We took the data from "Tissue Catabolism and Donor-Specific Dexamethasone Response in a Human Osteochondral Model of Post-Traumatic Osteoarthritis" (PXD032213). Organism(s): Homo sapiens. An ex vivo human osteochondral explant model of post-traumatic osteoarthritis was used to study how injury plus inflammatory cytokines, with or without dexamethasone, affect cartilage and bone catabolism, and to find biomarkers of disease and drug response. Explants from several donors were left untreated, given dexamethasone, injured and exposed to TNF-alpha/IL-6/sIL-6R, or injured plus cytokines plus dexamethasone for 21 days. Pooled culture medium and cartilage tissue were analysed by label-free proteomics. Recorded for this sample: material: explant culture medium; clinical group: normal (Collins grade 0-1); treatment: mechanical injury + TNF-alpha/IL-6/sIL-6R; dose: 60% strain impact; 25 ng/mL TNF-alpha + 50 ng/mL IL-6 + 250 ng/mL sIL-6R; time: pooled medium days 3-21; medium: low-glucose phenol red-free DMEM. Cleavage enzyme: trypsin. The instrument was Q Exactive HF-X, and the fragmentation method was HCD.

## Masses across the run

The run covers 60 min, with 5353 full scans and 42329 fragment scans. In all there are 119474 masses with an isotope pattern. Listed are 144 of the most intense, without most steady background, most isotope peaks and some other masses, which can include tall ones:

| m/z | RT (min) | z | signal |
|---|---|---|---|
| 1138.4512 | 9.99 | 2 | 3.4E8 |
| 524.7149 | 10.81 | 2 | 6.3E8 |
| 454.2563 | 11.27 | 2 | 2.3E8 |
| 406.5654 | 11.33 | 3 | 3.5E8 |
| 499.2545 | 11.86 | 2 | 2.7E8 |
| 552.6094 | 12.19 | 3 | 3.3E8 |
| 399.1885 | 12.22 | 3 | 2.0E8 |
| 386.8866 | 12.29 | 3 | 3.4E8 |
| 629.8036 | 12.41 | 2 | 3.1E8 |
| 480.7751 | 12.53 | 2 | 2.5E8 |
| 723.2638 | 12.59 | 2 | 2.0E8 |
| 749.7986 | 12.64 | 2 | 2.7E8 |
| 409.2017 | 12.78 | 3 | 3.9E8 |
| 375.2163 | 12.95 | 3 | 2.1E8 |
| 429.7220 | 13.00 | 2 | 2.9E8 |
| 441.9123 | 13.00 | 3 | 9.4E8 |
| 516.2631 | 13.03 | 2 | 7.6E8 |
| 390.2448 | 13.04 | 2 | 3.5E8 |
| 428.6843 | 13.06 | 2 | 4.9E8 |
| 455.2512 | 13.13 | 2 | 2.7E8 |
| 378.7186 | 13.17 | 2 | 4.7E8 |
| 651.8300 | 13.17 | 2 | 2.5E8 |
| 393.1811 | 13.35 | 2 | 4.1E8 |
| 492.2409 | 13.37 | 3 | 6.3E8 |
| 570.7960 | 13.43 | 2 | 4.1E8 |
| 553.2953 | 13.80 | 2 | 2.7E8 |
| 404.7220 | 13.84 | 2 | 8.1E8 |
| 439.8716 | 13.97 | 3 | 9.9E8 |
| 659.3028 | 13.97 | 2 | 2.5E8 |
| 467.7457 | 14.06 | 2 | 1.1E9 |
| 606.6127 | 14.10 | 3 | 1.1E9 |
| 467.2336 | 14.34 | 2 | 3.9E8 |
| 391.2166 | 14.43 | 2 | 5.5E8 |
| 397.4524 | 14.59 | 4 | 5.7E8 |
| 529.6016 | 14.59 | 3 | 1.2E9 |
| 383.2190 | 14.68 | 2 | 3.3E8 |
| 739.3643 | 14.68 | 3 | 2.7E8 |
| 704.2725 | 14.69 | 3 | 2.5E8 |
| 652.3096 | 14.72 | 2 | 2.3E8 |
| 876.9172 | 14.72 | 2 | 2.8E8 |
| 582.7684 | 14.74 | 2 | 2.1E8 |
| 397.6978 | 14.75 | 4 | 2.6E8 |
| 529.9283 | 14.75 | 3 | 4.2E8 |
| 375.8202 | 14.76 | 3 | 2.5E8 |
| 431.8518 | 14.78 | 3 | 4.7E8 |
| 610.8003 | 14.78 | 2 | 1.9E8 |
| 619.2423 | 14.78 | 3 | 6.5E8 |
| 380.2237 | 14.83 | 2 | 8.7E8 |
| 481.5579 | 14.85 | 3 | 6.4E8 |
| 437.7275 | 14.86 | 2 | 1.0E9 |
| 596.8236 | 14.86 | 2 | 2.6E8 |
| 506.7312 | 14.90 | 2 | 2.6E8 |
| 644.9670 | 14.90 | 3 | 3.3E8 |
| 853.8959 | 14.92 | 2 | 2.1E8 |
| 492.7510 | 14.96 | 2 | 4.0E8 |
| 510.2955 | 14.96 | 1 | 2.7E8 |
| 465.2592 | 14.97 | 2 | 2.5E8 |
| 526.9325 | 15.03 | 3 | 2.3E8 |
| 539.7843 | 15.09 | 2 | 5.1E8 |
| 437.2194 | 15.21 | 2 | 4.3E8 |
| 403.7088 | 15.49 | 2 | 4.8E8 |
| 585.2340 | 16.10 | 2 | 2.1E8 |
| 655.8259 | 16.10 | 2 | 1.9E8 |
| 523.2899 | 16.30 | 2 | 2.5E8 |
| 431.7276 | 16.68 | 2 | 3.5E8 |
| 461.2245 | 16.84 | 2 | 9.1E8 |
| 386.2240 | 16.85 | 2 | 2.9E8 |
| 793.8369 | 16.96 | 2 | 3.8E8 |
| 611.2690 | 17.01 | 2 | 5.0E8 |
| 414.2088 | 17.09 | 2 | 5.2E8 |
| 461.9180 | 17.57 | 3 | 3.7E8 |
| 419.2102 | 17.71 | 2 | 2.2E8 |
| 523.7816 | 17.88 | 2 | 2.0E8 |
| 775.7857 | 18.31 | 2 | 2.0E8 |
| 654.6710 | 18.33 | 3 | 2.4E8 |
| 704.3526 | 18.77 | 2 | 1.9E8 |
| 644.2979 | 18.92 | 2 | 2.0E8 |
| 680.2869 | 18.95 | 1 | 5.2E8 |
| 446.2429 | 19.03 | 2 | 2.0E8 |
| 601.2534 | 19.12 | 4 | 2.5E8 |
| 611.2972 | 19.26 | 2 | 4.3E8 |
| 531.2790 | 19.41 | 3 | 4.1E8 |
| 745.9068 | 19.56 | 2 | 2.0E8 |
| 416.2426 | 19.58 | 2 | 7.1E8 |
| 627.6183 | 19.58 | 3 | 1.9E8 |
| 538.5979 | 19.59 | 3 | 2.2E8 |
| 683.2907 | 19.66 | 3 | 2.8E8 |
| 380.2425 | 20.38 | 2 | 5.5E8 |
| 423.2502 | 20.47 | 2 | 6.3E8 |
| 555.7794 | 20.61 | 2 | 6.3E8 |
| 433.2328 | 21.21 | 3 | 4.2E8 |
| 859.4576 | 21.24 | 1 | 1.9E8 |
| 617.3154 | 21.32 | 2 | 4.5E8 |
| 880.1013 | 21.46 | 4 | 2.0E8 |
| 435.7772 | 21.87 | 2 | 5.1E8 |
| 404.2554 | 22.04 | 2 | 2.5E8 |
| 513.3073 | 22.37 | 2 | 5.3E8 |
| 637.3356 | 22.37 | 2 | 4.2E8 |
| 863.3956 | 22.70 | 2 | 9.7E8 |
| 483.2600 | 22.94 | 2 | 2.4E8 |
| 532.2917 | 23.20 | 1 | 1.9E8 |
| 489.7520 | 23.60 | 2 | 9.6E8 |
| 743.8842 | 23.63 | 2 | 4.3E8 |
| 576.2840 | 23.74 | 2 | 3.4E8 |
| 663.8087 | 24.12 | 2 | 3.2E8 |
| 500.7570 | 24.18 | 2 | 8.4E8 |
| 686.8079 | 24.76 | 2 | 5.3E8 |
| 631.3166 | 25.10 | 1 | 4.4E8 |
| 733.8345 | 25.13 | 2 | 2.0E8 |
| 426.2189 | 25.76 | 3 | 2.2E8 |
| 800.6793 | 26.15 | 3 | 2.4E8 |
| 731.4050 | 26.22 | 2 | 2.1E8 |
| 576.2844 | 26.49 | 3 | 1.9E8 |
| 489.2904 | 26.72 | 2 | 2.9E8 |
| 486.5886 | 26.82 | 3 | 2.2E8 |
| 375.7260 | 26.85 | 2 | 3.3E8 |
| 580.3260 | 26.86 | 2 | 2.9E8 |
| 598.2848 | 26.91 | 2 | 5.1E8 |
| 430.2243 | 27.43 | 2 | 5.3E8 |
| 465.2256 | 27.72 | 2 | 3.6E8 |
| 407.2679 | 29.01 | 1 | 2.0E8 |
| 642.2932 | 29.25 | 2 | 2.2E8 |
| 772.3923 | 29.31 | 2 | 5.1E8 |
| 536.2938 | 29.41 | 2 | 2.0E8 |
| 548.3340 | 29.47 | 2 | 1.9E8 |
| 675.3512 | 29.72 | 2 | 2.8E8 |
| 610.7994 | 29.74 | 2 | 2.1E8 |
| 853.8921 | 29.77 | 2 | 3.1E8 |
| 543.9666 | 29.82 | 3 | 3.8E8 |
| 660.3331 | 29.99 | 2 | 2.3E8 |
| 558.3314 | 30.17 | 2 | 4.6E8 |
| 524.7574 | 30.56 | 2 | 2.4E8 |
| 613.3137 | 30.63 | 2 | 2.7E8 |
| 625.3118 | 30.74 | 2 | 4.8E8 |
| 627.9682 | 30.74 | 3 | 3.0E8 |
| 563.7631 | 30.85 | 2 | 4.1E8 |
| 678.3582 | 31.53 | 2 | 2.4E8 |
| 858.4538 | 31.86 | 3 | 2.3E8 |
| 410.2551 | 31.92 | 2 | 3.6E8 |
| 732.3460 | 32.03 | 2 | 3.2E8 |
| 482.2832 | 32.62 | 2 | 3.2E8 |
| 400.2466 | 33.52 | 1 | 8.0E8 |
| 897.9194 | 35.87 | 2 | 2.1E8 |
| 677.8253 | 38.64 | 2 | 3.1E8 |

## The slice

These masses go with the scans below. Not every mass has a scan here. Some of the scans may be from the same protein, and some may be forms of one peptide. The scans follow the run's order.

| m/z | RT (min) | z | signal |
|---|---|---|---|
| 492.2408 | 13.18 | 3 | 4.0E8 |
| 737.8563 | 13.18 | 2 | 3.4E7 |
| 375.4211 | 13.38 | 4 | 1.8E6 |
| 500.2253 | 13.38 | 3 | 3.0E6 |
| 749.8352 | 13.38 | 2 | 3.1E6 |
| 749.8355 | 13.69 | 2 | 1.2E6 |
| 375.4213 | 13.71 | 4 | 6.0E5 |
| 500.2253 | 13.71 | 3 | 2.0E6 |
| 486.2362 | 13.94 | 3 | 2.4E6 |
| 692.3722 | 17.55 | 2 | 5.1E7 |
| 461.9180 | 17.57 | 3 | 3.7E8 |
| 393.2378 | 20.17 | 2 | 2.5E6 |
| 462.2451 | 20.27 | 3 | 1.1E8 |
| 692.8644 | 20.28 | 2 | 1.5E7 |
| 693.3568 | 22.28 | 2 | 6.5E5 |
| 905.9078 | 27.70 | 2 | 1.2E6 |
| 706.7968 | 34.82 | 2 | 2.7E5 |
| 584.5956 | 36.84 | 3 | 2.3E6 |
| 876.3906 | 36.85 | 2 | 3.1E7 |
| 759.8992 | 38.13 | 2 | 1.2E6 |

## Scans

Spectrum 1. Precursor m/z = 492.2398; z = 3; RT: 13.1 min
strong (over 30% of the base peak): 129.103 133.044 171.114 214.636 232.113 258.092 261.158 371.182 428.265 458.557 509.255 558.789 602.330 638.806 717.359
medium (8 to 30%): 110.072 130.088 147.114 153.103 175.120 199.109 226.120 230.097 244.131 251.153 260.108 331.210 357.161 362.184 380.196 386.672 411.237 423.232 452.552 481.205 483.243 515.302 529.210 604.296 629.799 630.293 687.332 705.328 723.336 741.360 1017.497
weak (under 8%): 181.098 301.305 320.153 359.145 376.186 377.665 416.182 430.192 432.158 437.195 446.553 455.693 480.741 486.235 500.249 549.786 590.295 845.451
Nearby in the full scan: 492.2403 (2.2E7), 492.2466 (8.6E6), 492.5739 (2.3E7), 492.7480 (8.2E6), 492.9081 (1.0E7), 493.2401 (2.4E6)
Top hit: TPC[Carbamidomethyl]VGDKDSSPGVR
Probability correct: 99%
Close rivals: none
From: Aggrecan core protein (ACAN, P16112)
Assignments:
y1	175.120
y3	331.210
y4	428.265
y4++	214.636
y5	515.302
y6	602.330
y7	717.359
y8	845.451
y8++	423.232
y9++	480.741
y10	1017.497
y10++	509.255
y11++	558.789
y12++	638.806
y13++	687.332
y13+++	458.557
b2	199.109
b3	359.145
b8++	437.195
y4-NH3	411.237
y10-H2O++	500.249
y11-H2O++	549.786
y12-H2O++	629.799
y12-NH3++	630.293
b2-H2O	181.098
a2	171.114
precursor-H2O+++	486.235
int PC[Carbamidomethyl]-CO	230.097
int C[Carbamidomethyl]V-CO	232.113
int DK	244.131
int PC[Carbamidomethyl]	258.092
int C[Carbamidomethyl]V	260.108
int PC[Carbamidomethyl]V	357.161
int GDKD	416.182
int C[Carbamidomethyl]VGD	432.158
int PC[Carbamidomethyl]VGD	529.210
immonium C(cam)	133.044

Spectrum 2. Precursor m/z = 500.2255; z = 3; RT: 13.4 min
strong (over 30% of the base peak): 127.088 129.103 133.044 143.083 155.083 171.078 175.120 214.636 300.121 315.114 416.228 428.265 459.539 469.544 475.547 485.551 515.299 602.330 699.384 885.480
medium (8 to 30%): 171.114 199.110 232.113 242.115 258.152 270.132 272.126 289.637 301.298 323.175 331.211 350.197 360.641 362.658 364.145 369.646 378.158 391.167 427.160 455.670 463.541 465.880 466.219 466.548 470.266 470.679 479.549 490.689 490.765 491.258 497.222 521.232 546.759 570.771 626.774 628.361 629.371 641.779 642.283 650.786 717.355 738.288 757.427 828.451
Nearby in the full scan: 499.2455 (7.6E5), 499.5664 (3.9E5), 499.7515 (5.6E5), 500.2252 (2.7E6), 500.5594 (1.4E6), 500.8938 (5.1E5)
Compared with scan 1, this peptide measures about 23.96 Da heavier. Recurring here: that scan's b2, y1, y3, y4, y4++, y5 and y6. Moved by the same mass, divided by the ion's charge: that scan's y10++ to 521.232, y11++ to 570.771, y12++ to 650.786.
Top hit: TPC[Carbamidomethyl]VGDKDSSPGVR and an aluminium ion in place of three protons (+23.958 Da), position not fixed by the fragments
Probability correct: 90%
Close rivals: none
From: Aggrecan core protein (ACAN, P16112)
Assignments:
y1	175.120
y3	331.211
y4	428.265
y4++	214.636
y5	515.299
y5++	258.152
y6	602.330
y10++	521.232
y11++	570.771
y12++	650.786
b2	199.110
y12-H2O++	641.779
b5-H2O	497.222
a2	171.114
int SPG	242.115
int VGD	272.126
immonium C(cam)	133.044
y12-H2O++ 13C	642.283

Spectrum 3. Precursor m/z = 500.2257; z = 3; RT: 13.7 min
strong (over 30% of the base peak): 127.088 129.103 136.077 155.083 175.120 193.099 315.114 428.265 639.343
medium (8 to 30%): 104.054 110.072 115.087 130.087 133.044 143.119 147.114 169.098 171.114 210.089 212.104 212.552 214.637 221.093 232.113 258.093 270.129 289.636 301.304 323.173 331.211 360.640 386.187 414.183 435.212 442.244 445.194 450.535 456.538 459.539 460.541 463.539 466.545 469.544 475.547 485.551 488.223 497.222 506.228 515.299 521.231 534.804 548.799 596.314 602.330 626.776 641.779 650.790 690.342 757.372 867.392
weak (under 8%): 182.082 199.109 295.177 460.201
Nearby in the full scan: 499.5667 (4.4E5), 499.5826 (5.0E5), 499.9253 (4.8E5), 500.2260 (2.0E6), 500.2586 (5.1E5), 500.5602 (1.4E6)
The same precursor as scan 2 and at about the same time. Recurring here: scan 2's y1, y3, y4, y4++, y5, y6, y10++ and y12++.
Top hit: TPC[Carbamidomethyl]VGDKDSSPGVR with an aluminium ion in place of three protons (+23.958 Da) (unlocalised)
Probability correct: 90%
Close rivals: none
From: Aggrecan core protein (ACAN, P16112)
Assignments:
y1	175.120
y3	331.211
y4	428.265
y4++	214.637
y5	515.299
y6	602.330
y8++	435.212
y10++	521.231
y12++	650.790
y13+++	466.545
b2	199.109
y12-H2O++	641.779
b5-H2O	497.222
a2	171.114
immonium C(cam)	133.044

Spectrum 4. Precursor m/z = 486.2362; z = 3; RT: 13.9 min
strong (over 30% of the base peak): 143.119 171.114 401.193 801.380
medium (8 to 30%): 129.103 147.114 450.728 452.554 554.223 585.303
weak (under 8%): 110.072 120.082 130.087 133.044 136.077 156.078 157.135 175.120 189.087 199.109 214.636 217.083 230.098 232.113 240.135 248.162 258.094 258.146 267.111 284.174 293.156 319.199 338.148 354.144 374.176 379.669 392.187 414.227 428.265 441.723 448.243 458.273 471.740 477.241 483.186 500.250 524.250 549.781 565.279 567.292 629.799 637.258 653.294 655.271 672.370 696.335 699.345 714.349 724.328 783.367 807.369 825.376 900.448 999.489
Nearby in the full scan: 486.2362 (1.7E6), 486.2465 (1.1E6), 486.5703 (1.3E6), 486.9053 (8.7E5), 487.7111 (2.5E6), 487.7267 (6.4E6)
Top hit: TPC[Carbamidomethyl]VGDKDS[Dehydrated]SPGVR
Probability correct: 45%
Close rivals: TPC[Carbamidomethyl]VGDKDSS[Dehydrated]PGVR - 30%; TPC[Carbamidomethyl]VGDKD[Dehydrated]SSPGVR - 15%
From: Aggrecan core protein (ACAN, P16112)
Assignments (first sequence):
y1	175.120
y4	428.265
y4++	214.636
y7	699.345
y8++	414.227
y9++	471.740
y10	999.489
y10++	500.250
y11++	549.781
y12++	629.799
y13+++	452.554
b2	199.109
y6-NH3	567.292
a2	171.114
immonium C(cam)	133.044

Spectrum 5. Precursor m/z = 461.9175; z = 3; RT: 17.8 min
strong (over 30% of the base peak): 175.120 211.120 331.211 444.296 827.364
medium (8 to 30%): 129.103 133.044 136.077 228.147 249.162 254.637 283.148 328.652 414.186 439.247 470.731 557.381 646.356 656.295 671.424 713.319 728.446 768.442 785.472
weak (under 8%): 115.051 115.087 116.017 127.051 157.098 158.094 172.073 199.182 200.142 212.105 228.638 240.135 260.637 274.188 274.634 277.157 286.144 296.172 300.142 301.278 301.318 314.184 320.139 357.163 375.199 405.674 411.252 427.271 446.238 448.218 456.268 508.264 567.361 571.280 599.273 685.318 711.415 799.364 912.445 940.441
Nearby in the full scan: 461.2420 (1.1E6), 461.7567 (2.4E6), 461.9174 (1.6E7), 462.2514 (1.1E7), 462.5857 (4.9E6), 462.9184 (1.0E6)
Top hit: ARPNC[Carbamidomethyl]GGNLLGVR
Probability correct: 99%
Close rivals: none
From: Aggrecan core protein (ACAN, P16112)
Assignments:
y1	175.120
y2	274.188
y3	331.211
y4	444.296
y5	557.381
y6	671.424
y7	728.446
y8	785.472
b2	228.147
b4	439.247
b5	599.273
b5++	300.142
b6	656.295
b6++	328.652
b7	713.319
b7++	357.163
b8	827.364
b8++	414.186
b9	940.441
b9++	470.731
y1-NH3	158.094
y3-NH3	314.184
y4-NH3	427.271
y7-NH3	711.415
y8-NH3	768.442
b2-NH3	211.120
b6-NH3++	320.139
b8-NH3++	405.674
a4	411.252
a5	571.280
a8	799.364
int GG	115.051
int GV-CO	129.103
int GV	157.098
int GN	172.073
int PN	212.105
immonium C(cam)	133.044

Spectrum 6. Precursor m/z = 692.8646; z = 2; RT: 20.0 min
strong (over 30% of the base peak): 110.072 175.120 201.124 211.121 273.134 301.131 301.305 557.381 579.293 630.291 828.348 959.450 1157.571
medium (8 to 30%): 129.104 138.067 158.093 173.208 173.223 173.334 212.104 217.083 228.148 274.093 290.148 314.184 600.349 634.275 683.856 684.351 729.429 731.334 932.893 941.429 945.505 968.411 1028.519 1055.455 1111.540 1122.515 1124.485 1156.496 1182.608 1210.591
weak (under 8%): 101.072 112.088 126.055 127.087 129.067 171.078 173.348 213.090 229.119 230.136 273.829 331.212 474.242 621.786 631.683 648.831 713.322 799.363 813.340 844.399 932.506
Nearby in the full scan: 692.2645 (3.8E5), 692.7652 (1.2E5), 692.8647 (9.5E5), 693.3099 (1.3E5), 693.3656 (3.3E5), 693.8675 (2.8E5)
Against scan 5, this peptide measures about 0.98 Da heavier. The peaks in common include that scan's b2, b7, y1, y3 and y5. Shifted by that mass: scan 5's b8 to 828.348, b9 to 941.429, y7 to 729.429.
Top hit: ARPNC[Carbamidomethyl]GGN[Deamidated]LLGVR
Probability correct: 99%
Close rivals: none
From: Aggrecan core protein (ACAN, P16112)
Assignments:
y1	175.120
y3	331.212
y5	557.381
y7	729.429
y11	1157.571
y11++	579.293
b2	228.148
b7	713.322
b8	828.348
b9	941.429
b11	1111.540
b12	1210.591
y1-NH3	158.093
y3-NH3	314.184
y12-NH3++	648.831
b2-NH3	211.121
a12	1182.608
precursor-H2O++	683.856
precursor-NH3++	684.351
int N[Deamidated]L-CO	201.124
int PN	212.104
int N[Deamidated]L	229.119
immonium R-NH3	112.088

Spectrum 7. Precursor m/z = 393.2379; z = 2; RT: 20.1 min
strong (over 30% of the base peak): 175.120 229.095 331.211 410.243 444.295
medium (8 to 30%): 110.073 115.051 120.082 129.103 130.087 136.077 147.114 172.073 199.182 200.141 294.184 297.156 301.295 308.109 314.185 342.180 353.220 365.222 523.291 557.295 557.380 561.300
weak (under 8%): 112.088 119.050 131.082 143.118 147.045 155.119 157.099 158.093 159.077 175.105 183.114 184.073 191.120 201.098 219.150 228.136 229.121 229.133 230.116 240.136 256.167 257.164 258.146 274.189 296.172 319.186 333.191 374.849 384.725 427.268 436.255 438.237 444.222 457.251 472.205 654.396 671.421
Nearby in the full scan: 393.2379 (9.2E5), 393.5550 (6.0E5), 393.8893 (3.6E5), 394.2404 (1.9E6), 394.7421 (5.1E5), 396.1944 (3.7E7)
Relative to scan 5, the neutral mass is about 598.27 Da lighter. Shared peaks include that scan's y1, y2, y3, y4, y5 and y6. Shifted by that mass: scan 5's b7 to 115.051 (b2 here), b8 to 229.095 (b3 here), b9 to 342.180 (b4 here).
Top hit: GGNLLGVR
Probability correct: 99%
Close rivals: none
From: Aggrecan core protein (ACAN, P16112)
Assignments:
y1	175.120
y2	274.189
y3	331.211
y4	444.295
y5	557.380
y6	671.421
b2	115.051
b3	229.095
b4	342.180
y1-NH3	158.093
y2-NH3	257.164
y3-NH3	314.185
y4-NH3	427.268
y6-NH3	654.396
b5-NH3	438.237
a3	201.098
precursor-NH3++	384.725
int GV-CO	129.103
int GV	157.099
int GN	172.073
int NL-CO	200.141
int NL	228.136
immonium R-NH3	112.088

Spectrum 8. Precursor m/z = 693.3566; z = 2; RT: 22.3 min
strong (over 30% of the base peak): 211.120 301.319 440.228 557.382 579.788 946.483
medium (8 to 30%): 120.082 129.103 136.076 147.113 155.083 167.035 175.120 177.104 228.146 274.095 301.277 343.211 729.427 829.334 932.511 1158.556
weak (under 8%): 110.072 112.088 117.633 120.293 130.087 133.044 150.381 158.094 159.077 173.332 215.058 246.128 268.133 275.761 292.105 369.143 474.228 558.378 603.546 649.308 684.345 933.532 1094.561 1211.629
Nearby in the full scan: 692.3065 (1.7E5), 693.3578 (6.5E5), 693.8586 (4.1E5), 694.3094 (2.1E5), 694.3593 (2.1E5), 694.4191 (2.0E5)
Against scan 6, the neutral mass is about 0.98 Da heavier. Shared peaks include that scan's b2, y1, y5 and y7. Moved by the same mass, divided by the ion's charge: scan 6's b8 to 829.334, y11 to 1158.556, y11++ to 579.788.
Top hit: ARPN[Deamidated]C[Carbamidomethyl]GGN[Deamidated]LLGVR
Probability correct: 75%
Close rivals: none
From: Aggrecan core protein (ACAN, P16112), if the peptide is right
Assignments:
y1	175.120
y5	557.382
y7	729.427
y9	946.483
y11	1158.556
y11++	579.788
b2	228.146
b4	440.228
b8	829.334
y1-NH3	158.094
b2-NH3	211.120
precursor-H2O++	684.345
immonium R-NH3	112.088
immonium C(cam)	133.044

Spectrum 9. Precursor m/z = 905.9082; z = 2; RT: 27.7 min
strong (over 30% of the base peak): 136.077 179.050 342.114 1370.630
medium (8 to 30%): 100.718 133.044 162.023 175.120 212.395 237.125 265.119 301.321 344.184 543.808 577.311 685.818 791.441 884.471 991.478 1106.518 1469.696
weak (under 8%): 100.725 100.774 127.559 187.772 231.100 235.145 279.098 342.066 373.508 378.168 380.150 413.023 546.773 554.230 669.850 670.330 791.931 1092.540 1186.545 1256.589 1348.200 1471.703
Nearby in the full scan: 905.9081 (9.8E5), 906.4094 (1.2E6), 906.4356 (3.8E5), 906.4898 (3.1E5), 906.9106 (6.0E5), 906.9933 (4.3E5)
Top hit: TYGVRPSTETYDVYC[Carbamidomethyl]
Probability correct: 99%
Close rivals: none
From: Aggrecan core protein (ACAN, P16112)
Assignments:
y1	179.050
y2	342.114
b2	265.119
b5	577.311
b10	1092.540
b10++	546.773
b12	1370.630
b12++	685.818
b13	1469.696
a2	237.125
int TE	231.100
int YD	279.098
int YDV	378.168
int TYD	380.150
immonium C(cam)	133.044
immonium Y	136.077

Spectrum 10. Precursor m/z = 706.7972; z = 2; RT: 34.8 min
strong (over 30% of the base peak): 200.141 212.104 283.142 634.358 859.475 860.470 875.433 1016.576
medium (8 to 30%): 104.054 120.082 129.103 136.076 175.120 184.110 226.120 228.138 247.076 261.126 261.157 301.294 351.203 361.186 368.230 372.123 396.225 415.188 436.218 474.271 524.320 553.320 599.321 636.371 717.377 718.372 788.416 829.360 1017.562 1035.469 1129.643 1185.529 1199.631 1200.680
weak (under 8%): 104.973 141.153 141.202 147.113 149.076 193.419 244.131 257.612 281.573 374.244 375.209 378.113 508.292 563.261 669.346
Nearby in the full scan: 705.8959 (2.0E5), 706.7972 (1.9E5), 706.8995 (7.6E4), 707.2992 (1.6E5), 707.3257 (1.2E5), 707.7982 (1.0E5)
Top hit: MDMC[Carbamidomethyl]SAGWLADR
Probability correct: 99%
Close rivals: none
From: Aggrecan core protein (ACAN, P16112)
Assignments:
y1	175.120
y3	361.186
y4	474.271
y6	717.377
y7	788.416
y8	875.433
y9	1035.469
b2	247.076
b3	378.113
immonium M	104.054

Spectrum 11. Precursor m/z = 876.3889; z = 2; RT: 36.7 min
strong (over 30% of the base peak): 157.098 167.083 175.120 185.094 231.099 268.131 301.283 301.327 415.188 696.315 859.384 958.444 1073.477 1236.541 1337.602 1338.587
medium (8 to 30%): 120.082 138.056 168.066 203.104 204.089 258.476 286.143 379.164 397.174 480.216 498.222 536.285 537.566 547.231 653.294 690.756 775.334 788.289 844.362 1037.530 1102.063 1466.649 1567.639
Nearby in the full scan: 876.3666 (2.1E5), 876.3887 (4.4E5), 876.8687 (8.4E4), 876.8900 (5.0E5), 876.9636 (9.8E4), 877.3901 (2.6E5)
Top hit: PSTETYDVYC[Carbamidomethyl]FVDR
Probability correct: 99%
Close rivals: none
From: Aggrecan core protein (ACAN, P16112)
Assignments:
y1	175.120
y4	536.285
y5	696.315
y6	859.384
y7	958.444
y8	1073.477
y9	1236.541
y10	1337.602
y11	1466.649
b2	185.094
b3	286.143
b4	415.188
y12-H2O++	775.334
b2-H2O	167.083
b3-H2O	268.131
b4-H2O	397.174
b5-H2O	498.222
a2	157.098
int TE-CO	203.104
int TE	231.099
immonium F	120.082

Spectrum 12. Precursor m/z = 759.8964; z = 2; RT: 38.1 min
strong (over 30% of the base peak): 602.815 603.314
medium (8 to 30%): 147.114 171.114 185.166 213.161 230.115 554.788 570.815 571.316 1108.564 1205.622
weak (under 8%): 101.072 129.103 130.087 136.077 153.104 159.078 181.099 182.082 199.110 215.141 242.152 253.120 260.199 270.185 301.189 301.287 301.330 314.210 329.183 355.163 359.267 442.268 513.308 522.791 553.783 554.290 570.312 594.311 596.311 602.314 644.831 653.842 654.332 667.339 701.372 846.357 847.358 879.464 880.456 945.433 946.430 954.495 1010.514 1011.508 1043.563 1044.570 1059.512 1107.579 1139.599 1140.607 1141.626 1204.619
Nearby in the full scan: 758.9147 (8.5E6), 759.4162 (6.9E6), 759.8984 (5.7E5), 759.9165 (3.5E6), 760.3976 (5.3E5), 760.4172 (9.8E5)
Top hit: TGAVIASPEQLQAAY
Probability correct: 85%
Close rivals: none
From: Aggrecan core protein (ACAN, P16112)
Assignments:
y1	182.082
y2	253.120
b2	159.078
b3	230.115
b4	329.183
b5	442.268
b6	513.308
b10	954.495
y10-H2O	1059.512
a4	301.189
immonium Q	101.072
immonium Y	136.077

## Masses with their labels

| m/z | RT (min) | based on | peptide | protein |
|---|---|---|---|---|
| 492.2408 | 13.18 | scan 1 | TPC[Carbamidomethyl]VGDKDSSPGVR | ACAN |
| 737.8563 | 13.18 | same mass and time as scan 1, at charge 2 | TPC[Carbamidomethyl]VGDKDSSPGVR | ACAN |
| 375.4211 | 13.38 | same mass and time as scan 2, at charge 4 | TPC[Carbamidomethyl]VGDKDSSPGVR and an aluminium ion in place of three protons (+23.958 Da), position not fixed by the fragments | ACAN |
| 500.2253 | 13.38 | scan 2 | TPC[Carbamidomethyl]VGDKDSSPGVR plus an aluminium ion in place of three protons (+23.958 Da), site not determined | ACAN |
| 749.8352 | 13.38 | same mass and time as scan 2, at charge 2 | TPC[Carbamidomethyl]VGDKDSSPGVR with an aluminium ion in place of three protons (+23.958 Da) (unlocalised) | ACAN |
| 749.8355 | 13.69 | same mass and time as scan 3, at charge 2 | TPC[Carbamidomethyl]VGDKDSSPGVR with an aluminium ion in place of three protons (+23.958 Da); the site is not settled | ACAN |
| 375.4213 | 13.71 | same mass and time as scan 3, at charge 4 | TPC[Carbamidomethyl]VGDKDSSPGVR plus an aluminium ion in place of three protons (+23.958 Da), site not determined | ACAN |
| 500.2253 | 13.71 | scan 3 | TPC[Carbamidomethyl]VGDKDSSPGVR with an aluminium ion in place of three protons (+23.958 Da) (unlocalised) | ACAN |
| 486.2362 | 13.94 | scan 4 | TPC[Carbamidomethyl]VGDKDS[Dehydrated]SPGVR (site uncertain) | ACAN |
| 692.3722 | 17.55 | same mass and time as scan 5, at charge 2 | ARPNC[Carbamidomethyl]GGNLLGVR | ACAN |
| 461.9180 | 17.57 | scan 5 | ARPNC[Carbamidomethyl]GGNLLGVR | ACAN |
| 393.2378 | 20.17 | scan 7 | GGNLLGVR | ACAN |
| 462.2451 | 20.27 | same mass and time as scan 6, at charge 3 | ARPNC[Carbamidomethyl]GGN[Deamidated]LLGVR | ACAN |
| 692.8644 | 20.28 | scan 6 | ARPNC[Carbamidomethyl]GGN[Deamidated]LLGVR | ACAN |
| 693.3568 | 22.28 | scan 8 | ARPN[Deamidated]C[Carbamidomethyl]GGN[Deamidated]LLGVR (uncertain) | ACAN, if the peptide is right |
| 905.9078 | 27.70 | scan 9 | TYGVRPSTETYDVYC[Carbamidomethyl] | ACAN |
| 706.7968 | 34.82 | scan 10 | MDMC[Carbamidomethyl]SAGWLADR | ACAN |
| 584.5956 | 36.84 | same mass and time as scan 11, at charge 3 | PSTETYDVYC[Carbamidomethyl]FVDR | ACAN |
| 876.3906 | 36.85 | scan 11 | PSTETYDVYC[Carbamidomethyl]FVDR | ACAN |
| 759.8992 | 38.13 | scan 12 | TGAVIASPEQLQAAY | ACAN |

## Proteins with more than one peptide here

- Scans 1, 2, 3, 4, 5, 6, 7, 9, 10, 11 and 12: 7 peptides of Aggrecan core protein (ACAN, P16112). These scans cover residues 294-305, 314-326, 503-517 and 543-575 of its 2530 residues. Scan 8 may belong here too.